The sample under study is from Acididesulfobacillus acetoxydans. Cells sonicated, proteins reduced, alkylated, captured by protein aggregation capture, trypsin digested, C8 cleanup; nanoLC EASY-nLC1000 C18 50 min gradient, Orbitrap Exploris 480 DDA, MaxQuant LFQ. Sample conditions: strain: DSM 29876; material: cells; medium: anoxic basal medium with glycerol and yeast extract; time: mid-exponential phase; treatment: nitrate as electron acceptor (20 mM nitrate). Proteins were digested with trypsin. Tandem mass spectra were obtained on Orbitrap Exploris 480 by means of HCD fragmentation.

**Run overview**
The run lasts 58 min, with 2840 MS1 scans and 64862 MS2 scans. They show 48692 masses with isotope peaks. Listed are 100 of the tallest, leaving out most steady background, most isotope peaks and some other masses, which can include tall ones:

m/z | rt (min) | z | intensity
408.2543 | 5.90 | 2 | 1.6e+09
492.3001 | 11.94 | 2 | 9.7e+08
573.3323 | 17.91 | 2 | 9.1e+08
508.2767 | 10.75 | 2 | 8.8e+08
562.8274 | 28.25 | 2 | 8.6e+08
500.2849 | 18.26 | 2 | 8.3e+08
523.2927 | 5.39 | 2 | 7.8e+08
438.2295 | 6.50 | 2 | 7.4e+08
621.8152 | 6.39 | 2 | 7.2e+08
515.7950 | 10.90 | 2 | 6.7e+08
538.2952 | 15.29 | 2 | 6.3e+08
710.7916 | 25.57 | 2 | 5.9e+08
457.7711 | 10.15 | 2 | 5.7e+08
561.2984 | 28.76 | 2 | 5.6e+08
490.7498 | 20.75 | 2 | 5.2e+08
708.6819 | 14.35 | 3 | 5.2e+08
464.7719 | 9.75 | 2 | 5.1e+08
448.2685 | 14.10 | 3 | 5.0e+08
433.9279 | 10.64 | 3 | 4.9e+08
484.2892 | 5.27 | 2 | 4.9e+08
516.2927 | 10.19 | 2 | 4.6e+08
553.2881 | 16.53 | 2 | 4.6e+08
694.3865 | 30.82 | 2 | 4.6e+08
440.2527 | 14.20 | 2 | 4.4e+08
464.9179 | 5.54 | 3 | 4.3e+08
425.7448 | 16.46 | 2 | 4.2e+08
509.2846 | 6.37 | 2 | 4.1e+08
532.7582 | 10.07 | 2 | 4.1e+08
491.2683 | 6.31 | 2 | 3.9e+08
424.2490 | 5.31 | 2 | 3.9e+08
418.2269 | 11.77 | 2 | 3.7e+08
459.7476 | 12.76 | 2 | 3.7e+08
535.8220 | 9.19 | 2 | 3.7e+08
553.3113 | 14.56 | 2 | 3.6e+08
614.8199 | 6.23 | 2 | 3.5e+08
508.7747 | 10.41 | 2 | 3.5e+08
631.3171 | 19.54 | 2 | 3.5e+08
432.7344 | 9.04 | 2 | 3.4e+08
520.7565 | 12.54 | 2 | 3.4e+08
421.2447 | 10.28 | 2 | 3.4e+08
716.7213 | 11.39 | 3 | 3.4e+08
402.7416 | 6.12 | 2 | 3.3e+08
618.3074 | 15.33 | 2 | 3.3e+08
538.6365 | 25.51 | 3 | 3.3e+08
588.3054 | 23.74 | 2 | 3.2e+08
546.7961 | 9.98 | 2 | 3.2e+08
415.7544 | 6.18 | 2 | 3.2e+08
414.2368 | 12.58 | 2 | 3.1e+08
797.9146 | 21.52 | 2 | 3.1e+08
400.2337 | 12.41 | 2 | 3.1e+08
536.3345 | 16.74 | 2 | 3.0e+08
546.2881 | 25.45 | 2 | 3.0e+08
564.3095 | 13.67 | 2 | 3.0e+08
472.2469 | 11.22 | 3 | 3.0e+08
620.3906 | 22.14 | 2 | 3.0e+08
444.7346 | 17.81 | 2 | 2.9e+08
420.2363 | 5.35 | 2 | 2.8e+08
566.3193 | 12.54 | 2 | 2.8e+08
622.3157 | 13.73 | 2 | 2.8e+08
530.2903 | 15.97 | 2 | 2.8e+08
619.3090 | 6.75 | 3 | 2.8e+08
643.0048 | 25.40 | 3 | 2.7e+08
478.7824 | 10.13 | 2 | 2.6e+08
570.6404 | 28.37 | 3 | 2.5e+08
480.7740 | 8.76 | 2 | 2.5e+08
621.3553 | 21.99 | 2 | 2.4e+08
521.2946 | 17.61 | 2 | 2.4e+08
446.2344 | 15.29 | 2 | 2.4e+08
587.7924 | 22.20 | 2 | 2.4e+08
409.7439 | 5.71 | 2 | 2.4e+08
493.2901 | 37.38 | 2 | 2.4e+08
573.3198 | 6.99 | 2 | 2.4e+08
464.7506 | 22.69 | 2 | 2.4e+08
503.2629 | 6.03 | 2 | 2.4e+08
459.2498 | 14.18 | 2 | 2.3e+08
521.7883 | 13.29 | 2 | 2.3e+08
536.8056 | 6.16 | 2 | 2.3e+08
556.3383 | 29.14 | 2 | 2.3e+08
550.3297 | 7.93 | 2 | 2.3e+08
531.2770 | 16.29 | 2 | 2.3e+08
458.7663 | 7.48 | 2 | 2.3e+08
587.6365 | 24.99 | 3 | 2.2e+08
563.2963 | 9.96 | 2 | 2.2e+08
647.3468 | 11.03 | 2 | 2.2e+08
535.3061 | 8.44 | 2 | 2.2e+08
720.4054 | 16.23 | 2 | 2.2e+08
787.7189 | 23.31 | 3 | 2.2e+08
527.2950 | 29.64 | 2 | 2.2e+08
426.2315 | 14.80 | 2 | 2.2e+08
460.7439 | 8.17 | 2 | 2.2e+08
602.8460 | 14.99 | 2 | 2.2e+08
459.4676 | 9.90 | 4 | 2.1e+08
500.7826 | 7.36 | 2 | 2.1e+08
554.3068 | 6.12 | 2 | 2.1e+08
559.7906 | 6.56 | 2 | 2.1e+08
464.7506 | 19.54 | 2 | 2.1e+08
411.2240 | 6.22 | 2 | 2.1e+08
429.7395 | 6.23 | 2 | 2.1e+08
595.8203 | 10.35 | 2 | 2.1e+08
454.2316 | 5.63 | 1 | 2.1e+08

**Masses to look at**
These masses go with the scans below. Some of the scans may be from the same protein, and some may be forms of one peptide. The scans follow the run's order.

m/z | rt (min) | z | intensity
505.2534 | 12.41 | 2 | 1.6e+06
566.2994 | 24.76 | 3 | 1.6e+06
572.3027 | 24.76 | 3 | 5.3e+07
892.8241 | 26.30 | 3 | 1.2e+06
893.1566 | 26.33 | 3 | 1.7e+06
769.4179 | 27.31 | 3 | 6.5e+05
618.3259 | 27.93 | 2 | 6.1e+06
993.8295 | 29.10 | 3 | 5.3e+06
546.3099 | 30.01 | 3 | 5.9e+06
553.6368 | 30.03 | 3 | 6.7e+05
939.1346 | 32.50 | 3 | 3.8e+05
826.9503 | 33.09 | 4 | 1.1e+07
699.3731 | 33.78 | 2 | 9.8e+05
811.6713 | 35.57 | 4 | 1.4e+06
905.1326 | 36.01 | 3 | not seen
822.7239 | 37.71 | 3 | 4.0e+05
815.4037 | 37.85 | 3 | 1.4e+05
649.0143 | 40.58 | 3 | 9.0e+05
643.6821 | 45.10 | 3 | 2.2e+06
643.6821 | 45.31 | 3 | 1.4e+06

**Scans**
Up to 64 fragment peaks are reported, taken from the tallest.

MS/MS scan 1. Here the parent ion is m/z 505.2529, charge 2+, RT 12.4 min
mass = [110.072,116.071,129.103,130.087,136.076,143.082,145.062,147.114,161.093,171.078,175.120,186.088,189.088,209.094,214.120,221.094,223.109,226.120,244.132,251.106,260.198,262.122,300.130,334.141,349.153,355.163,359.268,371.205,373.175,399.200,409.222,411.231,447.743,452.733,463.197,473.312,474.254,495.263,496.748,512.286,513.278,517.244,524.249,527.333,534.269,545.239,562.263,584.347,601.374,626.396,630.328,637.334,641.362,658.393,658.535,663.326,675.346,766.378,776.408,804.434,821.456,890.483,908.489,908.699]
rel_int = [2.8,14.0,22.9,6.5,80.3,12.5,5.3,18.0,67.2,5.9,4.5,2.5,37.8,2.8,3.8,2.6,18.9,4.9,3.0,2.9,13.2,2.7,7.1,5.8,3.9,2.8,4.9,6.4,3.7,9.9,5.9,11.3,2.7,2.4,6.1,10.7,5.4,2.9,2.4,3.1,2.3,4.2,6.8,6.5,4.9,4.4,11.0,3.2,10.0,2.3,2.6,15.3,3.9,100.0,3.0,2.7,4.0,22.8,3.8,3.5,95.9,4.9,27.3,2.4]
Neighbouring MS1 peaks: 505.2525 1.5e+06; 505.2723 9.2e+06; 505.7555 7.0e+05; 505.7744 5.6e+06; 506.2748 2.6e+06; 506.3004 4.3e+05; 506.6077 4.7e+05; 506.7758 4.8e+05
Best match: DKELDFSR
Certainty: probable
Peak assignments: 175.120 y_1; 409.222 y_3; 524.249 y_4; 637.334 y_5; 766.378 y_6; 447.743 y_7++; 244.132 b_2; 373.175 b_3; 226.120 b_2-H2O; 355.163 b_3-H2O

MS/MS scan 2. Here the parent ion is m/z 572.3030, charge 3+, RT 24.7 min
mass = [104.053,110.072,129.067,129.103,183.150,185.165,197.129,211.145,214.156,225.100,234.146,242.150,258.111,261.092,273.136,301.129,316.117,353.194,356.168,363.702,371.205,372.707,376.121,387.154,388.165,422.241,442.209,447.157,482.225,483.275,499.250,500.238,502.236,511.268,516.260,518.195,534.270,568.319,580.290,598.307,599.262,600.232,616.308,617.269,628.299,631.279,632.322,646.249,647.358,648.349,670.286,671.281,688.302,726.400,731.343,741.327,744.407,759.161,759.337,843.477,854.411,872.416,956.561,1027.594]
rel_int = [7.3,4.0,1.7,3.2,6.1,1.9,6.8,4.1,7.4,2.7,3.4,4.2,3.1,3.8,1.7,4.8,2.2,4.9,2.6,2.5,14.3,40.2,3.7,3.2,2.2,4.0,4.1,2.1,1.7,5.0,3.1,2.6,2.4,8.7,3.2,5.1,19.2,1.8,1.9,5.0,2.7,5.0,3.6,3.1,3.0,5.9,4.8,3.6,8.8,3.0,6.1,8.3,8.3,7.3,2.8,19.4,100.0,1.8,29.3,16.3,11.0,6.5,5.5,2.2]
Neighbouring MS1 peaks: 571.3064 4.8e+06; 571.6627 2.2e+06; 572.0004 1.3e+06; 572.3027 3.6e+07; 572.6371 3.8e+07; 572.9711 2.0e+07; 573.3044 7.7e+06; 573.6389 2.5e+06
Best match: QIMEDAAIVPIYHSK
Certainty: confident
Peak assignments: 234.146 y_2; 371.205 y_3; 534.270 y_4; 647.358 y_5; 744.407 y_6; 372.707 y_6++; 843.477 y_7; 422.241 y_7++; 956.561 y_8; 1027.594 y_9; 242.150 b_2; 502.236 b_4; 617.269 b_5; 688.302 b_6; 759.337 b_7; 872.416 b_8; 129.103 y_1-H2O; 353.194 y_3-H2O; 516.260 y_4-H2O; 726.400 y_6-H2O; 363.702 y_6-H2O++; 356.168 b_3-NH3; 600.232 b_5-NH3; 670.286 b_6-H2O; 671.281 b_6-NH3; 741.327 b_7-H2O; 854.411 b_8-H2O; 214.156 a_2; 731.343 a_7; 183.150 PI-CO internal; 197.129 VP internal; 211.145 PI internal; 225.100 HS internal; 258.111 DAA internal; 261.092 ME internal; 273.136 YH-CO internal; 301.129 YH internal; 316.117 EDA internal; 376.121 MED internal; 387.154 EDAA internal; 388.165 YHS internal; 447.157 MEDA internal; 511.268 PIYH internal; 104.053 imm. M; 110.072 imm. H

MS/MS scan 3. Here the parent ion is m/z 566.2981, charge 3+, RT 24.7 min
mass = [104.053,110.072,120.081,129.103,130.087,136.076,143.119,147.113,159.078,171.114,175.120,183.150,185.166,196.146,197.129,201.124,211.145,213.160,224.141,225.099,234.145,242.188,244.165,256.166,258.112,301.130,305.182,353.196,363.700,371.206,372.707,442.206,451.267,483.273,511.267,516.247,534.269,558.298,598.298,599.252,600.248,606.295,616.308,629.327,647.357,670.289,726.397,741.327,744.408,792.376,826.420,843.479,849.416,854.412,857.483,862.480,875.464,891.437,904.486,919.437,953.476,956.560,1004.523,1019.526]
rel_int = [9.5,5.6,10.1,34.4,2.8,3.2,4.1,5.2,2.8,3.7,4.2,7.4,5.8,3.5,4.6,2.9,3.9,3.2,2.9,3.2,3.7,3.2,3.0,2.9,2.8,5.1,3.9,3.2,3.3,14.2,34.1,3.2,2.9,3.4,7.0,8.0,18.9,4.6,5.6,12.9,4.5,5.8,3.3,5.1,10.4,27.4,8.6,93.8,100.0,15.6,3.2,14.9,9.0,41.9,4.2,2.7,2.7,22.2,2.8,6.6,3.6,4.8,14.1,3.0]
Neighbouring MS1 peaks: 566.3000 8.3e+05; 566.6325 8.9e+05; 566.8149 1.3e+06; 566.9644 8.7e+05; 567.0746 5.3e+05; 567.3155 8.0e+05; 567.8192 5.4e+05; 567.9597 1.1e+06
Against scan 2, this peptide measures about 18.01 Da lighter. Shared peaks include scan 2's y_2, y_3, y_4, y_5, y_6, y_6++, y_7 and y_8. Moved by the same mass: that scan's b_5 to 599.252, b_6 to 670.289, b_7 to 741.327, b_8 to 854.412.
Best match: QIMED[Dehydrated]AAIVPIYHSK
Certainty: possible
Also possible: QIME[Dehydrated]DAAIVPIYHSK (unlikely)
Peak assignments for the first candidate: 147.113 y_1; 234.145 y_2; 371.206 y_3; 534.269 y_4; 647.357 y_5; 744.408 y_6; 372.707 y_6++; 843.479 y_7; 956.560 y_8; 599.252 b_5; 670.289 b_6; 741.327 b_7; 854.412 b_8; 953.476 b_9; 129.103 y_1-H2O; 130.087 y_1-NH3; 353.196 y_3-H2O; 726.397 y_6-H2O; 363.700 y_6-H2O++; 224.141 b_2-H2O; 826.420 a_8; 183.150 PI-CO internal; 185.166 IV-CO internal; 197.129 VP internal; 211.145 PI internal; 213.160 IV internal; 225.099 HS internal; 256.166 AAI internal; 301.130 YH internal; 511.267 PIYH internal; 598.298 PIYHS internal; 104.053 imm. M; 110.072 imm. H; 136.076 imm. Y

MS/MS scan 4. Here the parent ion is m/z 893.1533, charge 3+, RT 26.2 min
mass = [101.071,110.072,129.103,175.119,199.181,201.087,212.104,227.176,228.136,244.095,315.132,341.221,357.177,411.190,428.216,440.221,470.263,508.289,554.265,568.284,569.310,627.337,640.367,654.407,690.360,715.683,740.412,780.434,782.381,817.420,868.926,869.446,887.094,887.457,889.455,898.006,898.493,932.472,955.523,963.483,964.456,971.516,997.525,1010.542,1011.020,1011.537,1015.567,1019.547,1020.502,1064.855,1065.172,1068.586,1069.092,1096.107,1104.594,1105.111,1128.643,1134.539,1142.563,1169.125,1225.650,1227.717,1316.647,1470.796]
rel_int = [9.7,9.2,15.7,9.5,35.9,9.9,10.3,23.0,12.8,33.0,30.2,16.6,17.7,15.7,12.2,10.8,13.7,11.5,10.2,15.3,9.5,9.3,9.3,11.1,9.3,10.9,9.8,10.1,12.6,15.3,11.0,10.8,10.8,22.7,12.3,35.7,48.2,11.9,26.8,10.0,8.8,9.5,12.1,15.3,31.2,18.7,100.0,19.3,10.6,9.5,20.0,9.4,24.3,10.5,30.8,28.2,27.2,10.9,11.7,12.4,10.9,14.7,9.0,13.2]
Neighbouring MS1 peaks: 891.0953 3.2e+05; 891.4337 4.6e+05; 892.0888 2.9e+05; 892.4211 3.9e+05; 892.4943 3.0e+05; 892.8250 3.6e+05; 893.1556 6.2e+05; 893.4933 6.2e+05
Best match: LLNEAVQN[Deamidated]PNLDQVIPTYHKIEK
Certainty: possible
Also possible: LLNEAVQNPN[Deamidated]LDQVIPTYHKIEK (unlikely); LLNEAVQ[Deamidated]NPNLDQVIPTYHKIEK (unlikely)
Peak assignments for the first candidate: 654.407 y_5; 1015.567 y_8; 508.289 y_8++; 1128.643 y_9; 1227.717 y_10; 1470.796 y_12; 898.006 y_15++; 955.523 y_16++; 1019.547 y_17++; 1069.092 y_18++; 1104.594 y_19++; 1169.125 y_20++; 227.176 b_2; 341.221 b_3; 470.263 b_4; 640.367 b_6; 129.103 y_1-H2O; 1010.542 y_17-H2O++; 1011.020 y_17-NH3++; 963.483 b_9-NH3; 199.181 a_2; 887.457 prec-NH3+++; 201.087 EA internal; 212.104 PN internal; 228.136 LN internal; 244.095 NE internal; 315.132 NEA internal; 357.177 LNE internal; 428.216 LNEA internal; 740.412 PTYHKI internal; 101.071 imm. Q; 110.072 imm. H

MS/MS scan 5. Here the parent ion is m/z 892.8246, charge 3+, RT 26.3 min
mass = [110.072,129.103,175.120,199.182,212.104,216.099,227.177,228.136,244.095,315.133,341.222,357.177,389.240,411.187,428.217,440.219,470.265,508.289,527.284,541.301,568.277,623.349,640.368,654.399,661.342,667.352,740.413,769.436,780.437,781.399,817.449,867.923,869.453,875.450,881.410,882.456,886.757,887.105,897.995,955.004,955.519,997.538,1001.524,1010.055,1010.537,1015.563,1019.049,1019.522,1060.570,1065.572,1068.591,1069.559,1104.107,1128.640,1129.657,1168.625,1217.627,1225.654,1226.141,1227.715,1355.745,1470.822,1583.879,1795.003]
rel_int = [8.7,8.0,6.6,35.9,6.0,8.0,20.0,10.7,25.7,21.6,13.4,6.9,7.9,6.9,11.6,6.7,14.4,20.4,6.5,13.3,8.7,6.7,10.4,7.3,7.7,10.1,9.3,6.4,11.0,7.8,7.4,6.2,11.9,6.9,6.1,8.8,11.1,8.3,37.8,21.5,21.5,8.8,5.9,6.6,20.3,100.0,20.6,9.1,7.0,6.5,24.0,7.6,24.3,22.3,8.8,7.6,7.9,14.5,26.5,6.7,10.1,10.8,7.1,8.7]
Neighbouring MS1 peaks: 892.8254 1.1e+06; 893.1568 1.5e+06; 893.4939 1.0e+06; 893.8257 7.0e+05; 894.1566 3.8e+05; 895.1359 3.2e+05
Best match: LLNEAVQNPNLDQVIPTYHKIEK
Certainty: confident
Peak assignments: 389.240 y_3; 654.399 y_5; 817.449 y_6; 1015.563 y_8; 508.289 y_8++; 1128.640 y_9; 1227.715 y_10; 1355.745 y_11; 1470.822 y_12; 1583.879 y_13; 1795.003 y_15; 897.995 y_15++; 955.004 y_16++; 1019.049 y_17++; 1068.591 y_18++; 1104.107 y_19++; 1168.625 y_20++; 1225.654 y_21++; 227.177 b_2; 341.222 b_3; 470.265 b_4; 541.301 b_5; 640.368 b_6; 882.456 b_8; 129.103 y_1-H2O; 997.538 y_8-H2O; 1010.055 y_17-H2O++; 1010.537 y_17-NH3++; 623.349 b_6-NH3; 199.182 a_2; 212.104 NP internal; 216.099 NE-CO internal; 228.136 LN internal; 244.095 NE internal; 315.133 NEA internal; 357.177 LNE internal; 428.217 LNEA internal; 440.219 PNLD internal; 568.277 PNLDQ internal; 740.413 PTYHKI internal; 110.072 imm. H

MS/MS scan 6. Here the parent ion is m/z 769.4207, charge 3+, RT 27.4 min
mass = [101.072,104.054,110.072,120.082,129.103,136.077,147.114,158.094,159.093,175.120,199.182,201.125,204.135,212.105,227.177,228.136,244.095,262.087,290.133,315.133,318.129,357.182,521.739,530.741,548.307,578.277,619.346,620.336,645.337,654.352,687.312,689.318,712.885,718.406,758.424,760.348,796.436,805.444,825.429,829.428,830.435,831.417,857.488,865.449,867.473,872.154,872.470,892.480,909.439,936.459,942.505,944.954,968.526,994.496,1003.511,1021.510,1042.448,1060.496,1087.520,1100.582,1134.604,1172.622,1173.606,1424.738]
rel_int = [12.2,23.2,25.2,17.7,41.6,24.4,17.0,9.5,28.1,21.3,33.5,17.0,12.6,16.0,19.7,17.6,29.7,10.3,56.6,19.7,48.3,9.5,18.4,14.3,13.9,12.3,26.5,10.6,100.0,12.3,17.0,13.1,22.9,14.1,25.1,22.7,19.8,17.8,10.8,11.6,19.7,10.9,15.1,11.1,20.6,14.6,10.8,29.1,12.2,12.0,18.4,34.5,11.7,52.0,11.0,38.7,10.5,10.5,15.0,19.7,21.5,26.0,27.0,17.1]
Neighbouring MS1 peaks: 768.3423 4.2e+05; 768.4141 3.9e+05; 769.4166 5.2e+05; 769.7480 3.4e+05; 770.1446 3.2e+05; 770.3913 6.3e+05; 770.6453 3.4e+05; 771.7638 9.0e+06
Compared with scan 5, the neutral mass is about 370.21 Da lighter. The peaks in common include scan 5's b_2. Moved by the same mass, divided by the ion's charge: scan 5's y_8 to 645.337 (y_5 here), y_9 to 758.424 (y_6 here), y_10 to 857.488 (y_7 here), y_15++ to 712.885 (y_12++ here).
Best match: LLNEAVQNPNLDQVIPTYHK
Certainty: probable
Peak assignments: 147.114 y_1; 645.337 y_5; 758.424 y_6; 857.488 y_7; 1100.582 y_9; 712.885 y_12++; 227.177 b_2; 129.103 y_1-H2O; 968.526 y_8-NH3; 825.429 y_14-NH3++; 865.449 b_8-NH3; 199.182 a_2; 315.133 NEA internal; 357.182 LNE internal; 101.072 imm. Q; 110.072 imm. H; 136.077 imm. Y

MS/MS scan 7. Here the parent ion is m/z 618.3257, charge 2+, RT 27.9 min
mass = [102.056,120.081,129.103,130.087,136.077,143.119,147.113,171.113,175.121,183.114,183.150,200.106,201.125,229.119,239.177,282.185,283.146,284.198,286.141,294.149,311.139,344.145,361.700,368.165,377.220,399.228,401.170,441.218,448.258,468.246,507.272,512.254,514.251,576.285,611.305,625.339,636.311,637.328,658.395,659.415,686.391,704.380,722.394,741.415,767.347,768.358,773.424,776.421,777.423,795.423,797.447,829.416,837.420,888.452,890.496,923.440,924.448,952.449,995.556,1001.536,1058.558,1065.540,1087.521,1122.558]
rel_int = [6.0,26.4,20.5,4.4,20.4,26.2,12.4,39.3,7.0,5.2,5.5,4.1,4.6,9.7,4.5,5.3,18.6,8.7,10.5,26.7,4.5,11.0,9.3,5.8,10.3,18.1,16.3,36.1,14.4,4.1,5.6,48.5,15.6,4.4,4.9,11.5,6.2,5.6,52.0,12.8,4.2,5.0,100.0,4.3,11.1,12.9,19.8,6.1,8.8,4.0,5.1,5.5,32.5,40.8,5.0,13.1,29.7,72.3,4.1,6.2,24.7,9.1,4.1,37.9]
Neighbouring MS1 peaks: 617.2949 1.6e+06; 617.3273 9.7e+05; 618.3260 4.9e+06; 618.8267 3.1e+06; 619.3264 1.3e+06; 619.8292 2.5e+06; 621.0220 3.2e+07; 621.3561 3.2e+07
Best match: LGIDDPIAFM[Oxidation]K
Certainty: confident
Peak assignments: 147.113 y_1; 294.149 y_2; 441.218 y_3; 512.254 y_4; 625.339 y_5; 722.394 y_6; 361.700 y_6++; 837.420 y_7; 952.449 y_8; 1065.540 y_9; 1122.558 y_10; 171.113 b_2; 284.198 b_3; 399.228 b_4; 514.251 b_5; 611.305 b_6; 795.423 b_8; 129.103 y_1-H2O; 130.087 y_1-NH3; 377.220 y_3-CH4SO; 448.258 y_4-CH4SO; 658.395 y_6-CH4SO; 773.424 y_7-CH4SO; 888.452 y_8-CH4SO; 1001.536 y_9-CH4SO; 1058.558 y_10-CH4SO; 777.423 b_8-H2O; 143.119 a_2; 201.125 ID-CO internal; 229.119 ID internal; 286.141 GID internal; 344.145 IDD internal; 401.170 GIDD internal; 576.285 PIAFM[Oxidation] internal; 120.081 imm. F
Likely co-fragmented peptide: FYGVMEGQFR, 2+, precursor 617.29. Ions: 175.121 y_1; 311.139 b_2; 368.165 b_3; 507.272 y_4; 636.311 y_5; 923.440 y_8

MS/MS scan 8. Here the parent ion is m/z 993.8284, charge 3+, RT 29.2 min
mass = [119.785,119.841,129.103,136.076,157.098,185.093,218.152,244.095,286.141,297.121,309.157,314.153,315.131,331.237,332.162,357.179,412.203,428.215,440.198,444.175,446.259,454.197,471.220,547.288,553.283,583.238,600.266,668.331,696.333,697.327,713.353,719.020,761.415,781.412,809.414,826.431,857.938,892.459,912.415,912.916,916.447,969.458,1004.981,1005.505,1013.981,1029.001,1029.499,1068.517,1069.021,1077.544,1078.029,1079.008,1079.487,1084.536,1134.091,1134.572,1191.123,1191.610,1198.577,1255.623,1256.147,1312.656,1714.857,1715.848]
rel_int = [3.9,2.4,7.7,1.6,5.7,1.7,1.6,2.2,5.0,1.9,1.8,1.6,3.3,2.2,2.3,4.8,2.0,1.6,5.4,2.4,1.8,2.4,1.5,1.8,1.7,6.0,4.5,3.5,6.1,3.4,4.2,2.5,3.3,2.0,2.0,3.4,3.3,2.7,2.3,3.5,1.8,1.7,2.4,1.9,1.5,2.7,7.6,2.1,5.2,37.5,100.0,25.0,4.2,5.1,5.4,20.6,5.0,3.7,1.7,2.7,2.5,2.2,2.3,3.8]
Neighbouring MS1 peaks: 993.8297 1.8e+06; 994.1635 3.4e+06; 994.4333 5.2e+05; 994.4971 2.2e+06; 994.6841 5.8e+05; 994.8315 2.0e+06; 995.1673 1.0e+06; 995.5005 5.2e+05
Best match: GVEANEILPPNMPGYKANPAGYSYDLAK
Certainty: confident
Peak assignments: 218.152 y_2; 331.237 y_3; 446.259 y_4; 916.447 y_8; 1084.536 y_10; 1198.577 y_11; 809.414 y_15++; 1714.857 y_16; 857.938 y_16++; 1029.001 y_19++; 1077.544 y_20++; 157.098 b_2; 286.141 b_3; 357.179 b_4; 471.220 b_5; 600.266 b_6; 713.353 b_7; 826.431 b_8; 1134.572 b_11; 969.458 y_9-H2O; 1068.517 y_20-H2O++; 1069.021 y_20-NH3++; 454.197 b_5-NH3; 583.238 b_6-NH3; 696.333 b_7-NH3; 129.103 a_2; 297.121 EAN-H2O internal; 309.157 PPN internal; 315.131 EAN internal; 428.215 ANEI internal; 440.198 PPNM internal; 444.175 EANE internal; 136.076 imm. Y; 1715.848 y_16 M+1

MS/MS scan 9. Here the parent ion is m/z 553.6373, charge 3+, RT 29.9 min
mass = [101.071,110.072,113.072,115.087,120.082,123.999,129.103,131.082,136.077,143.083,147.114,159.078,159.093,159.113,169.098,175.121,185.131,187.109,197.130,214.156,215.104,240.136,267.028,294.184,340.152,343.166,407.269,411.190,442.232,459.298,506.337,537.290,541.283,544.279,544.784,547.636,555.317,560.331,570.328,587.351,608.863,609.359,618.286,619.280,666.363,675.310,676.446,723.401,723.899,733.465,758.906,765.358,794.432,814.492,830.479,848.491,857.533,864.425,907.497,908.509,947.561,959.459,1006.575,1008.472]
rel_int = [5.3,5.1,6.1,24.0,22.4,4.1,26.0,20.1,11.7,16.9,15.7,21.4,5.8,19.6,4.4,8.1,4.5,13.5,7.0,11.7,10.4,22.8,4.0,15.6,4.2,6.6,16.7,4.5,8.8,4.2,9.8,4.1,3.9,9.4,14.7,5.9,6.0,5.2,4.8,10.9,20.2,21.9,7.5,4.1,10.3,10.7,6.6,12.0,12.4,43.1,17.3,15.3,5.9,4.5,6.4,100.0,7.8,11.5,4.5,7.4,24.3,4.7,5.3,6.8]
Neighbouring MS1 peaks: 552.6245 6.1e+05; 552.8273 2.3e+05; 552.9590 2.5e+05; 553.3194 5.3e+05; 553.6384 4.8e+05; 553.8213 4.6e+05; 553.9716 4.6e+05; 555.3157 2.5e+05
Best match: no peptide assigned

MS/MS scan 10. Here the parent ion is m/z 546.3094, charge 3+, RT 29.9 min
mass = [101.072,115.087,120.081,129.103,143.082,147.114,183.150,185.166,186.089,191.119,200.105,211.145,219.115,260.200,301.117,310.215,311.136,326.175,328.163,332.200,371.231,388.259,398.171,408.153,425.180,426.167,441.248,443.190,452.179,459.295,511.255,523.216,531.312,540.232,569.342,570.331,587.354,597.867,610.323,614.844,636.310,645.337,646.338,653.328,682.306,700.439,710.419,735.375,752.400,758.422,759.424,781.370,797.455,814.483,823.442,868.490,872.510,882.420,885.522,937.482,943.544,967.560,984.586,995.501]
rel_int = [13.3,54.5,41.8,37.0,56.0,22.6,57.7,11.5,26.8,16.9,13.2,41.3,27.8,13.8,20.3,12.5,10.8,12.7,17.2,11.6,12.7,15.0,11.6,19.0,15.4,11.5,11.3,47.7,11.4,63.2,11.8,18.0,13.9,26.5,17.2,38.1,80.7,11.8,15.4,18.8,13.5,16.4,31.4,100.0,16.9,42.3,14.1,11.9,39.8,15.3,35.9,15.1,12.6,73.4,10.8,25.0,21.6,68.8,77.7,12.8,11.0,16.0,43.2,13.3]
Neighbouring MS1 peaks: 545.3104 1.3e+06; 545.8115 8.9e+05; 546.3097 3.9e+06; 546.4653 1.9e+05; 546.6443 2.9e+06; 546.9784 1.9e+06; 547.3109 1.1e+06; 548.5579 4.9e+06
Best match: AAANDPIVANIQAQLK
Certainty: confident
Peak assignments: 147.114 y_1; 260.200 y_2; 388.259 y_3; 459.295 y_4; 587.354 y_5; 700.439 y_6; 814.483 y_7; 885.522 y_8; 984.586 y_9; 597.867 y_11++; 143.082 b_2; 328.163 b_4; 443.190 b_5; 653.328 b_7; 752.400 b_8; 823.442 b_9; 937.482 b_10; 129.103 y_1-H2O; 371.231 y_3-NH3; 570.331 y_5-NH3; 797.455 y_7-NH3; 868.490 y_8-NH3; 967.560 y_9-NH3; 311.136 b_4-NH3; 425.180 b_5-H2O; 426.167 b_5-NH3; 523.216 b_6-NH3; 636.310 b_7-NH3; 735.375 b_8-NH3; 115.087 a_2; 183.150 PI-CO internal; 186.089 AN internal; 200.105 QA internal; 211.145 PI internal; 301.117 AND internal; 310.215 PIV internal; 326.175 DPI internal; 398.171 ANDP internal; 441.248 IQAQ internal; 101.072 imm. Q

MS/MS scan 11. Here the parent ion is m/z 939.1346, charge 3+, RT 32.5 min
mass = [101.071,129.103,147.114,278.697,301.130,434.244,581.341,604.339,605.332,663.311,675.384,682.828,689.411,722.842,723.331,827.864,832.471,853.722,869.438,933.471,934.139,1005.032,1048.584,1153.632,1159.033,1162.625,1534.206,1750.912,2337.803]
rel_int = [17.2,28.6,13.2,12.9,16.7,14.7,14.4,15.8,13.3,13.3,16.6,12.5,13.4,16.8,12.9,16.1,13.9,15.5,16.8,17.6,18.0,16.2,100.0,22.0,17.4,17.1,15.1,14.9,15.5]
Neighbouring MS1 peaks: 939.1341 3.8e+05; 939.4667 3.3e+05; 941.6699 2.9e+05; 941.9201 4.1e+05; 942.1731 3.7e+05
Best match: NPHYFM[Oxidation]KDQYGQQLPYLAGITWK via the M+1 peak
Certainty: possible
Also possible: NPH[Oxidation]YFMKDQYGQQLPYLAGITWK via the M+1 peak (unlikely); N[Deamidated]PHYFM[Oxidation]KDQYGQQLPYLAGITWK (unlikely)
Peak assignments for the first candidate: 147.114 y_1; 434.244 y_3; 604.339 y_5; 675.384 y_6; 1048.584 y_9; 581.341 y_10++; 1005.032 y_17++; 129.103 y_1-H2O; 101.071 imm. Q

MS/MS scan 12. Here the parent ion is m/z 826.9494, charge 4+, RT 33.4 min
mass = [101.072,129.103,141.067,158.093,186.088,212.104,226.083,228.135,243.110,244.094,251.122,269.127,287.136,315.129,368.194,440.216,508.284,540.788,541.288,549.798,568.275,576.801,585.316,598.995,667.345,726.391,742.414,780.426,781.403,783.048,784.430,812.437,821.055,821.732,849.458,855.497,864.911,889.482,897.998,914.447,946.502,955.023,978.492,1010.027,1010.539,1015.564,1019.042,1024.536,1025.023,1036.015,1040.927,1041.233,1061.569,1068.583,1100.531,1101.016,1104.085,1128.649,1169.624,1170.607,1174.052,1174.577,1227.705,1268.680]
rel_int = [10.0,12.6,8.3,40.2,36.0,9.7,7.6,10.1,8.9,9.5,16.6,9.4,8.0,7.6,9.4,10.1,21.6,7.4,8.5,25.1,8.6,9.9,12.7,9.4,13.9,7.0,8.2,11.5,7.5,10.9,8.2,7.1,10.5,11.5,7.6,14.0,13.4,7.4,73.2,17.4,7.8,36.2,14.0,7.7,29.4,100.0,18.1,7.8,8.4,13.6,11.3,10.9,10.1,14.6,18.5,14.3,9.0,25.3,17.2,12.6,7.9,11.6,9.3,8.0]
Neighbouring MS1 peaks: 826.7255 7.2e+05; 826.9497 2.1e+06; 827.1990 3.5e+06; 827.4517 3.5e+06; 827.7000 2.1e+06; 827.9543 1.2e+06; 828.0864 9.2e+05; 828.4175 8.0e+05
Relative to scan 5, this peptide measures about 628.32 Da heavier. The peaks in common include that scan's y_8++, y_9, y_10, y_15++, y_16++, y_17++, y_18++ and y_19++. Shifted by that mass: that scan's b_2 to 855.497 (b_8 here), b_5 to 1169.624 (b_11 here), b_6 to 1268.680 (b_12 here).
Best match: NATVDKLLNEAVQNPNLDQVIPTYHKIEK
Certainty: confident
Peak assignments: 1015.564 y_8; 508.284 y_8++; 1128.649 y_9; 1227.705 y_10; 849.458 y_14++; 897.998 y_15++; 598.995 y_15+++; 955.023 y_16++; 1019.042 y_17++; 1068.583 y_18++; 1104.085 y_19++; 186.088 b_2; 287.136 b_3; 742.414 b_7; 855.497 b_8; 549.798 b_10++; 1169.624 b_11; 585.316 b_11++; 1268.680 b_12; 1010.539 b_27+++; 129.103 y_1-H2O; 889.482 y_15-NH3++; 946.502 y_16-NH3++; 1010.027 y_17-H2O++; 269.127 b_3-H2O; 368.194 b_4-H2O; 540.788 b_10-H2O++; 541.288 b_10-NH3++; 576.801 b_11-NH3++; 158.093 a_2; 212.104 NP internal; 226.083 NE-H2O internal; 228.135 LN internal; 243.110 QN internal; 244.094 NE internal; 315.129 NEA internal; 440.216 PNLD internal; 568.275 PNLDQ internal; 667.345 PNLDQV internal; 101.072 imm. Q

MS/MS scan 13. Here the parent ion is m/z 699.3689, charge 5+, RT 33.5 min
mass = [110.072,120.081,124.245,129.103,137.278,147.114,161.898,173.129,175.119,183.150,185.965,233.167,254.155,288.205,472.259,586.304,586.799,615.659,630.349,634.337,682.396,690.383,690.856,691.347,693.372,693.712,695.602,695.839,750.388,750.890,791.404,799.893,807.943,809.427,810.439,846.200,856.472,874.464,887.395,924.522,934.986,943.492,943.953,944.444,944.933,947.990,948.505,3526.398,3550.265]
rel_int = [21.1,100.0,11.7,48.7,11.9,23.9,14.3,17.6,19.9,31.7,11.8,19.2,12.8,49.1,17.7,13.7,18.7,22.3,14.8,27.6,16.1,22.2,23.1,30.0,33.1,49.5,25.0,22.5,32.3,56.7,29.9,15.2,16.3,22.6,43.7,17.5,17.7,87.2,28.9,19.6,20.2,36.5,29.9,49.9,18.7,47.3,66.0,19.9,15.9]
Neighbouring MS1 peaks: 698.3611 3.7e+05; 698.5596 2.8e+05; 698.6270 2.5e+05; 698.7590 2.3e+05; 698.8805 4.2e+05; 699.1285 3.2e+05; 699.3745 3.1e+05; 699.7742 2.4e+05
Best match: FKDKELDFSRIPAAEFVNTINNPAM[Oxidation]KPDIR
Certainty: probable
Peak assignments: 175.119 y_1; 288.205 y_2; 943.492 y_8; 472.259 y_8++; 586.304 y_10++; 693.372 y_12++; 750.388 y_13++; 690.383 b_11++; 874.464 b_15++; 947.990 b_16++; 634.337 y_11-NH3++; 791.404 y_14-NH3++; 120.081 imm. F; 750.890 y_13++ M+1

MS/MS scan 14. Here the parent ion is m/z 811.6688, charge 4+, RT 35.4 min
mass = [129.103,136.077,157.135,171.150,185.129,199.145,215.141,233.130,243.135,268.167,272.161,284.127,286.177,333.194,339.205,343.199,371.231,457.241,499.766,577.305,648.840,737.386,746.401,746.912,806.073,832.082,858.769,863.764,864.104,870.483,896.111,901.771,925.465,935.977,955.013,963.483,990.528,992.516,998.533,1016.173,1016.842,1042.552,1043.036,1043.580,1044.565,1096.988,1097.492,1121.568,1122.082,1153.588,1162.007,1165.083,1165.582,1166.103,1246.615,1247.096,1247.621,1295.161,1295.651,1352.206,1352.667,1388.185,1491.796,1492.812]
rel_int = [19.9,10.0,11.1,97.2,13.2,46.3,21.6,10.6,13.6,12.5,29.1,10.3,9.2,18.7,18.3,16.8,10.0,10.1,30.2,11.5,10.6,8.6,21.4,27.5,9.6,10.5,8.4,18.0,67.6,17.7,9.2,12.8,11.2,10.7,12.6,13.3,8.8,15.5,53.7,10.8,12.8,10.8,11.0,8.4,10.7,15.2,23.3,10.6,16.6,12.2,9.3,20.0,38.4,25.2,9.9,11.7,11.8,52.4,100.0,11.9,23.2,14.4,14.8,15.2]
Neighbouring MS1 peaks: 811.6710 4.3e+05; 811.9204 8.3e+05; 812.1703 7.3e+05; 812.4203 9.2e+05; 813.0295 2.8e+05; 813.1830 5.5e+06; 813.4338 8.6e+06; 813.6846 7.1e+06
Best match: VVSALANPYSSADFSKDPVGTGPFKFVEWK
Certainty: probable
Peak assignments: 333.194 y_2; 1491.796 y_13; 746.401 y_13++; 1121.568 y_20++; 1165.083 y_21++; 1246.615 y_22++; 863.764 y_23+++; 901.771 y_24+++; 199.145 b_2; 286.177 b_3; 129.103 y_1-H2O; 268.167 b_3-H2O; 339.205 b_4-H2O; 171.150 a_2; 272.161 SAL internal; 343.199 SALA internal; 371.231 VSAL internal; 136.077 imm. Y; 1165.582 y_21++ M+1; 1492.812 y_13 M+1

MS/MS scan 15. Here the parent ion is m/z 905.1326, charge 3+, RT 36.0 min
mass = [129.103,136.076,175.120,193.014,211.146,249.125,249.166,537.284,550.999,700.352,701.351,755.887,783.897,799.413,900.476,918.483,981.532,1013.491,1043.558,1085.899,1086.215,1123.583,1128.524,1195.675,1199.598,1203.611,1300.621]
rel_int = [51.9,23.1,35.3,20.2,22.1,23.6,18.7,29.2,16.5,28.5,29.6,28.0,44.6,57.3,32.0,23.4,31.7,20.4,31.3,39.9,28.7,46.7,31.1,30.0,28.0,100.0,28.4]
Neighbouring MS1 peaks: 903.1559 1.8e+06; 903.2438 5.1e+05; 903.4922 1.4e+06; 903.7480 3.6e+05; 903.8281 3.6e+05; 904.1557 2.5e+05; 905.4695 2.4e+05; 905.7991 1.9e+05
Best match: LRQGITFTNGDPLTADDVVYTFNR
Certainty: probable
Peak assignments: 175.120 y_1; 537.284 y_4; 700.352 y_5; 799.413 y_6; 1013.491 y_8; 1128.524 y_9; 1300.621 y_11; 755.887 y_13++; 1203.611 b_11; 900.476 b_8-NH3; 211.146 PL internal; 249.125 TF internal; 136.076 imm. Y

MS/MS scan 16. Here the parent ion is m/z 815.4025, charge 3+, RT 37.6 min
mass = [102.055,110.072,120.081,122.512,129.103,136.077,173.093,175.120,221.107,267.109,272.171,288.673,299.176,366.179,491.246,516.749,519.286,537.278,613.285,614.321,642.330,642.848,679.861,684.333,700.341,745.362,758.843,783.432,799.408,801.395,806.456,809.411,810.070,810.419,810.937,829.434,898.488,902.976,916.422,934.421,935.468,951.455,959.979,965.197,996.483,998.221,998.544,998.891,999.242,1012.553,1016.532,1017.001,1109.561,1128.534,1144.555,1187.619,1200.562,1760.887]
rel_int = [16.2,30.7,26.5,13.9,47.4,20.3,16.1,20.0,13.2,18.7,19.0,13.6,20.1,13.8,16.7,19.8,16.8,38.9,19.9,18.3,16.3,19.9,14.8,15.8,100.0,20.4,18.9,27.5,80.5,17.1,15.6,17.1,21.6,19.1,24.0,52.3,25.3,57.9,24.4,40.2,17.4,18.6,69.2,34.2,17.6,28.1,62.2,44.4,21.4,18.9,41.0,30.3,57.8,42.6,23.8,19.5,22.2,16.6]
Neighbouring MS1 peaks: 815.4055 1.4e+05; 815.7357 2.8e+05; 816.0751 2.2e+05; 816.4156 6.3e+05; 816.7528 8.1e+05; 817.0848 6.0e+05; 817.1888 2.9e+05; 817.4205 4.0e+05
Against scan 15, the neutral mass is about 269.19 Da lighter. The peaks in common include that scan's y_1, y_4, y_5, y_6 and y_9. Moved by the same mass: that scan's b_11 to 934.421 (b_9 here).
Best match: QGITFTNGDPLTADDVVYTFNR
Certainty: probable
Peak assignments: 175.120 y_1; 537.278 y_4; 700.341 y_5; 799.408 y_6; 898.488 y_7; 1128.534 y_9; 299.176 b_3; 934.421 b_9; 1144.555 b_11; 996.483 y_8-NH3; 745.362 b_7-NH3; 801.395 b_8-H2O; 916.422 b_9-H2O; 613.285 PLTADD internal; 120.081 imm. F; 136.077 imm. Y

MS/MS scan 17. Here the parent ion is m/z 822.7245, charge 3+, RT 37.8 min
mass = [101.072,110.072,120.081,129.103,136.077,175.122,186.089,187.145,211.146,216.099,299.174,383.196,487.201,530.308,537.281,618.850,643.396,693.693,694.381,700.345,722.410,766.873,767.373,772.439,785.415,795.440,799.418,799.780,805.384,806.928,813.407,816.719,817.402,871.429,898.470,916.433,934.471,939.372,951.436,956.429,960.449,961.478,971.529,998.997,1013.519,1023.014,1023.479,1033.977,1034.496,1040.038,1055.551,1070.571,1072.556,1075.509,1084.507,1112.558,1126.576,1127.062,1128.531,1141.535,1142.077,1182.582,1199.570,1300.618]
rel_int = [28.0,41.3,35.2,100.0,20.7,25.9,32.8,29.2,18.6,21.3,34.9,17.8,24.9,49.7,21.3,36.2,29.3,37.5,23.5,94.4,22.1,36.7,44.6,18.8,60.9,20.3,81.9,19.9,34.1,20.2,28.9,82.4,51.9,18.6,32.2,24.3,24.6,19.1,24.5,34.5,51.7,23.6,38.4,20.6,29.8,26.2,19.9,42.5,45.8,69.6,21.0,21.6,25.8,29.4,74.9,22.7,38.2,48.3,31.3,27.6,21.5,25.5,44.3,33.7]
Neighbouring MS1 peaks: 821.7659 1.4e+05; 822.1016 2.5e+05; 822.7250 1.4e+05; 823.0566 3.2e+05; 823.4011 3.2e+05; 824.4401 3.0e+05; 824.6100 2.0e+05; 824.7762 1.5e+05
Compared with scan 16, this peptide measures about 21.97 Da heavier. The peaks in common include scan 16's b_3, y_1, y_4, y_5, y_6, y_7 and y_9.
Best match: QGITFTNGDPLTADDVVYTFNR plus a sodium ion in place of a proton (+21.982 Da), site not determined
Certainty: probable
Peak assignments: 175.122 y_1; 537.281 y_4; 700.345 y_5; 799.418 y_6; 898.470 y_7; 1013.519 y_8; 1128.531 y_9; 1199.570 y_10; 1300.618 y_11; 960.449 y_17++; 1033.977 y_18++; 1084.507 y_19++; 186.089 b_2; 299.174 b_3; 956.429 b_9; 951.436 y_17-H2O++; 1075.509 y_19-H2O++; 383.196 b_4-NH3; 939.372 b_9-NH3; 101.072 a_1; 816.719 prec-H2O+++; 120.081 imm. F; 136.077 imm. Y

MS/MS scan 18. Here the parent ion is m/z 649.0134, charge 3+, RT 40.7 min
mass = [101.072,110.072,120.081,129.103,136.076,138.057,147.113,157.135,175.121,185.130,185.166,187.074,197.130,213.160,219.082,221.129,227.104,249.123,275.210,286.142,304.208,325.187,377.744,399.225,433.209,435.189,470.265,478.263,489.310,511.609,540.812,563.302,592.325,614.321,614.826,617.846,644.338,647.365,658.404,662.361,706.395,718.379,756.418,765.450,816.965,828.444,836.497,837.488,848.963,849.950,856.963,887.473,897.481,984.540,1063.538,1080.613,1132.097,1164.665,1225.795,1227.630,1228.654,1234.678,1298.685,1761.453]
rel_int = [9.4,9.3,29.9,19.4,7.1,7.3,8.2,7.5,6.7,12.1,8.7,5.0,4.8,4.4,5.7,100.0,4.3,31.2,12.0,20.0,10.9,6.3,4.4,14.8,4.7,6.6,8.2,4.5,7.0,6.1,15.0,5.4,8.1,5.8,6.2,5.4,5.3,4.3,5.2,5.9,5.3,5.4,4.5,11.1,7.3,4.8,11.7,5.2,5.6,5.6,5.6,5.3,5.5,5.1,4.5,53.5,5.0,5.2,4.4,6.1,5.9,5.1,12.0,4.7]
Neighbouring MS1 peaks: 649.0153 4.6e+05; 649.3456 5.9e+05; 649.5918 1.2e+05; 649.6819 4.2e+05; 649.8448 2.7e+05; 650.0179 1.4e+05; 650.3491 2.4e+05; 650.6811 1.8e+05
Best match: TFADVIAM[Oxidation]PFAYIVDKK
Certainty: confident
Peak assignments: 147.113 y_1; 275.210 y_2; 489.310 y_4; 765.450 y_6; 836.497 y_7; 1080.613 y_9; 540.812 y_9++; 1227.630 y_10; 614.321 y_10++; 1298.685 y_11; 706.395 y_12++; 848.963 y_15++; 249.123 b_2; 435.189 b_4; 718.379 b_7; 129.103 y_1-H2O; 221.129 a_2; 157.135 IA-CO internal; 185.130 IA internal; 185.166 VI-CO internal; 187.074 AD internal; 213.160 VI internal; 219.082 AM[Oxidation] internal; 286.142 ADV internal; 399.225 ADVI internal; 433.209 FADV internal; 120.081 imm. F; 136.076 imm. Y; 614.826 y_10++ M+1

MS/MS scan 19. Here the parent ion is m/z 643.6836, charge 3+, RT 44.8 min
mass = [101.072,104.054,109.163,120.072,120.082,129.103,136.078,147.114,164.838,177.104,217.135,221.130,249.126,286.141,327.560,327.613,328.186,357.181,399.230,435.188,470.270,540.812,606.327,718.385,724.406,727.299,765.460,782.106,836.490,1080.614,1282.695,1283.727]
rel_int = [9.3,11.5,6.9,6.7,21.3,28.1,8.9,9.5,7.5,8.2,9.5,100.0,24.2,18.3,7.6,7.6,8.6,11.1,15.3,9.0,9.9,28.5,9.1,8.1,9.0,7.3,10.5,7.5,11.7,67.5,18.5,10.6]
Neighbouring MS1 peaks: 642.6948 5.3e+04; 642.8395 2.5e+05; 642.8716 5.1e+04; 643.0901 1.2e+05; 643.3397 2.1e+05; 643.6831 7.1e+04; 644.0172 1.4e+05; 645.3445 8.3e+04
Relative to scan 18, the neutral mass is about 15.99 Da lighter. The peaks in common include scan 18's b_2, b_4, b_7, y_1, y_6, y_7, y_9 and y_9++. Shifted by that mass, divided by the ion's charge: scan 18's y_10++ to 606.327, y_11 to 1282.695.
Best match: TFADVIAMPFAYIVDKK
Certainty: confident
Peak assignments: 147.114 y_1; 765.460 y_6; 836.490 y_7; 1080.614 y_9; 540.812 y_9++; 606.327 y_10++; 1282.695 y_11; 249.126 b_2; 435.188 b_4; 718.385 b_7; 129.103 y_1-H2O; 221.130 a_2; 286.141 ADV internal; 399.230 ADVI internal; 104.054 imm. M; 120.082 imm. F; 136.078 imm. Y

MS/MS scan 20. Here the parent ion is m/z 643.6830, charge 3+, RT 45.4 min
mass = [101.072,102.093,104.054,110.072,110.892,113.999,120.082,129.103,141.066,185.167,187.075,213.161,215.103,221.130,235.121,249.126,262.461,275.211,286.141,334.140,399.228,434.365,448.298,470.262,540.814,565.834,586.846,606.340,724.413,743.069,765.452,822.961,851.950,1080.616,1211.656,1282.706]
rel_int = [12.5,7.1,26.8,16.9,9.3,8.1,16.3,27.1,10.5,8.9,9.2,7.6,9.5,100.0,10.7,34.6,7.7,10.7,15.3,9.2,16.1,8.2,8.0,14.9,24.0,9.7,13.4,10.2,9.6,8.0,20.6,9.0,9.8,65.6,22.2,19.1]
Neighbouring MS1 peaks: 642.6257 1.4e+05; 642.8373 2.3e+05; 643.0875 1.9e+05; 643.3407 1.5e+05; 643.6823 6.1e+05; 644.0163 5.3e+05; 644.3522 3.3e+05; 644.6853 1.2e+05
Same precursor as scan 19. The peaks in common include scan 19's b_2, y_6, y_9, y_9++, y_10++ and y_11.
Best match: TFADVIAMPFAYIVDKK
Certainty: probable
Peak assignments: 275.211 y_2; 765.452 y_6; 1080.616 y_9; 540.814 y_9++; 1211.656 y_10; 606.340 y_10++; 1282.706 y_11; 249.126 b_2; 129.103 y_1-H2O; 221.130 a_2; 185.167 VI-CO internal; 187.075 AD internal; 213.161 VI internal; 215.103 DV internal; 286.141 ADV internal; 399.228 ADVI internal; 104.054 imm. M; 120.082 imm. F

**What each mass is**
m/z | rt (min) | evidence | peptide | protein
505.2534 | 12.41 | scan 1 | DKELDFSR | Periplasmic oligopeptide-binding protein (A0A8S0WWL1)
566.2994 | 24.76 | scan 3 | QIMED[Dehydrated]AAIVPIYHSK (site uncertain) | Periplasmic oligopeptide-binding protein (A0A8S0WWL1)
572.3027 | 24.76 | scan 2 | QIMEDAAIVPIYHSK | Periplasmic oligopeptide-binding protein (A0A8S0WWL1)
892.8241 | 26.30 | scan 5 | LLNEAVQNPNLDQVIPTYHKIEK | Periplasmic oligopeptide-binding protein (A0A8S0WWL1)
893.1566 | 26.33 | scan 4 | LLNEAVQN[Deamidated]PNLDQVIPTYHKIEK (site uncertain) | Periplasmic oligopeptide-binding protein (A0A8S0WWL1)
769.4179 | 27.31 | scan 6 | LLNEAVQNPNLDQVIPTYHK | Periplasmic oligopeptide-binding protein (A0A8S0WWL1)
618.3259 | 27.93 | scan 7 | LGIDDPIAFM[Oxidation]K | Periplasmic oligopeptide-binding protein (A0A8S0WWL1)
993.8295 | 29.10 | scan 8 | GVEANEILPPNMPGYKANPAGYSYDLAK | Periplasmic oligopeptide-binding protein (A0A8S0WWL1)
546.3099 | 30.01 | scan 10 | AAANDPIVANIQAQLK | Periplasmic oligopeptide-binding protein (A0A8S0WWL1)
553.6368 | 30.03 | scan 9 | not assigned | -
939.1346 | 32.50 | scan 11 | NPHYFM[Oxidation]KDQYGQQLPYLAGITWK via the M+1 peak (modification uncertain) | Periplasmic oligopeptide-binding protein (A0A8S0WWL1)
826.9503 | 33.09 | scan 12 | NATVDKLLNEAVQNPNLDQVIPTYHKIEK | Periplasmic oligopeptide-binding protein (A0A8S0WWL1)
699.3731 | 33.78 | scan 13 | FKDKELDFSRIPAAEFVNTINNPAM[Oxidation]KPDIR | Periplasmic oligopeptide-binding protein (A0A8S0WWL1)
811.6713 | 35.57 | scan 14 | VVSALANPYSSADFSKDPVGTGPFKFVEWK | Periplasmic oligopeptide-binding protein (A0A8S0WWL1)
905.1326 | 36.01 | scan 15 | LRQGITFTNGDPLTADDVVYTFNR | Periplasmic oligopeptide-binding protein (A0A8S0WWL1)
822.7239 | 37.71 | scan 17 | QGITFTNGDPLTADDVVYTFNR, carrying a sodium ion in place of a proton (+21.982 Da) at an undetermined site | Periplasmic oligopeptide-binding protein (A0A8S0WWL1)
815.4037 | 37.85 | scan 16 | QGITFTNGDPLTADDVVYTFNR | Periplasmic oligopeptide-binding protein (A0A8S0WWL1)
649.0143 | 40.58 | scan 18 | TFADVIAM[Oxidation]PFAYIVDKK | Periplasmic oligopeptide-binding protein (A0A8S0WWL1)
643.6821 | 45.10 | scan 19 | TFADVIAMPFAYIVDKK | Periplasmic oligopeptide-binding protein (A0A8S0WWL1)
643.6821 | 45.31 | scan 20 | TFADVIAMPFAYIVDKK | Periplasmic oligopeptide-binding protein (A0A8S0WWL1)

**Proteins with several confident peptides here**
- Scans 1, 2, 3, 4, 5, 6, 7, 8, 10, 11, 12, 13, 14, 15, 16, 17, 18, 19 and 20: 14 peptides of Periplasmic oligopeptide-binding protein (DEACI_1014, A0A8S0WWL1). These scans cover residues 120-143, 195-241, 251-314, 359-386, 411-426 and 488-531 of its 569 residues.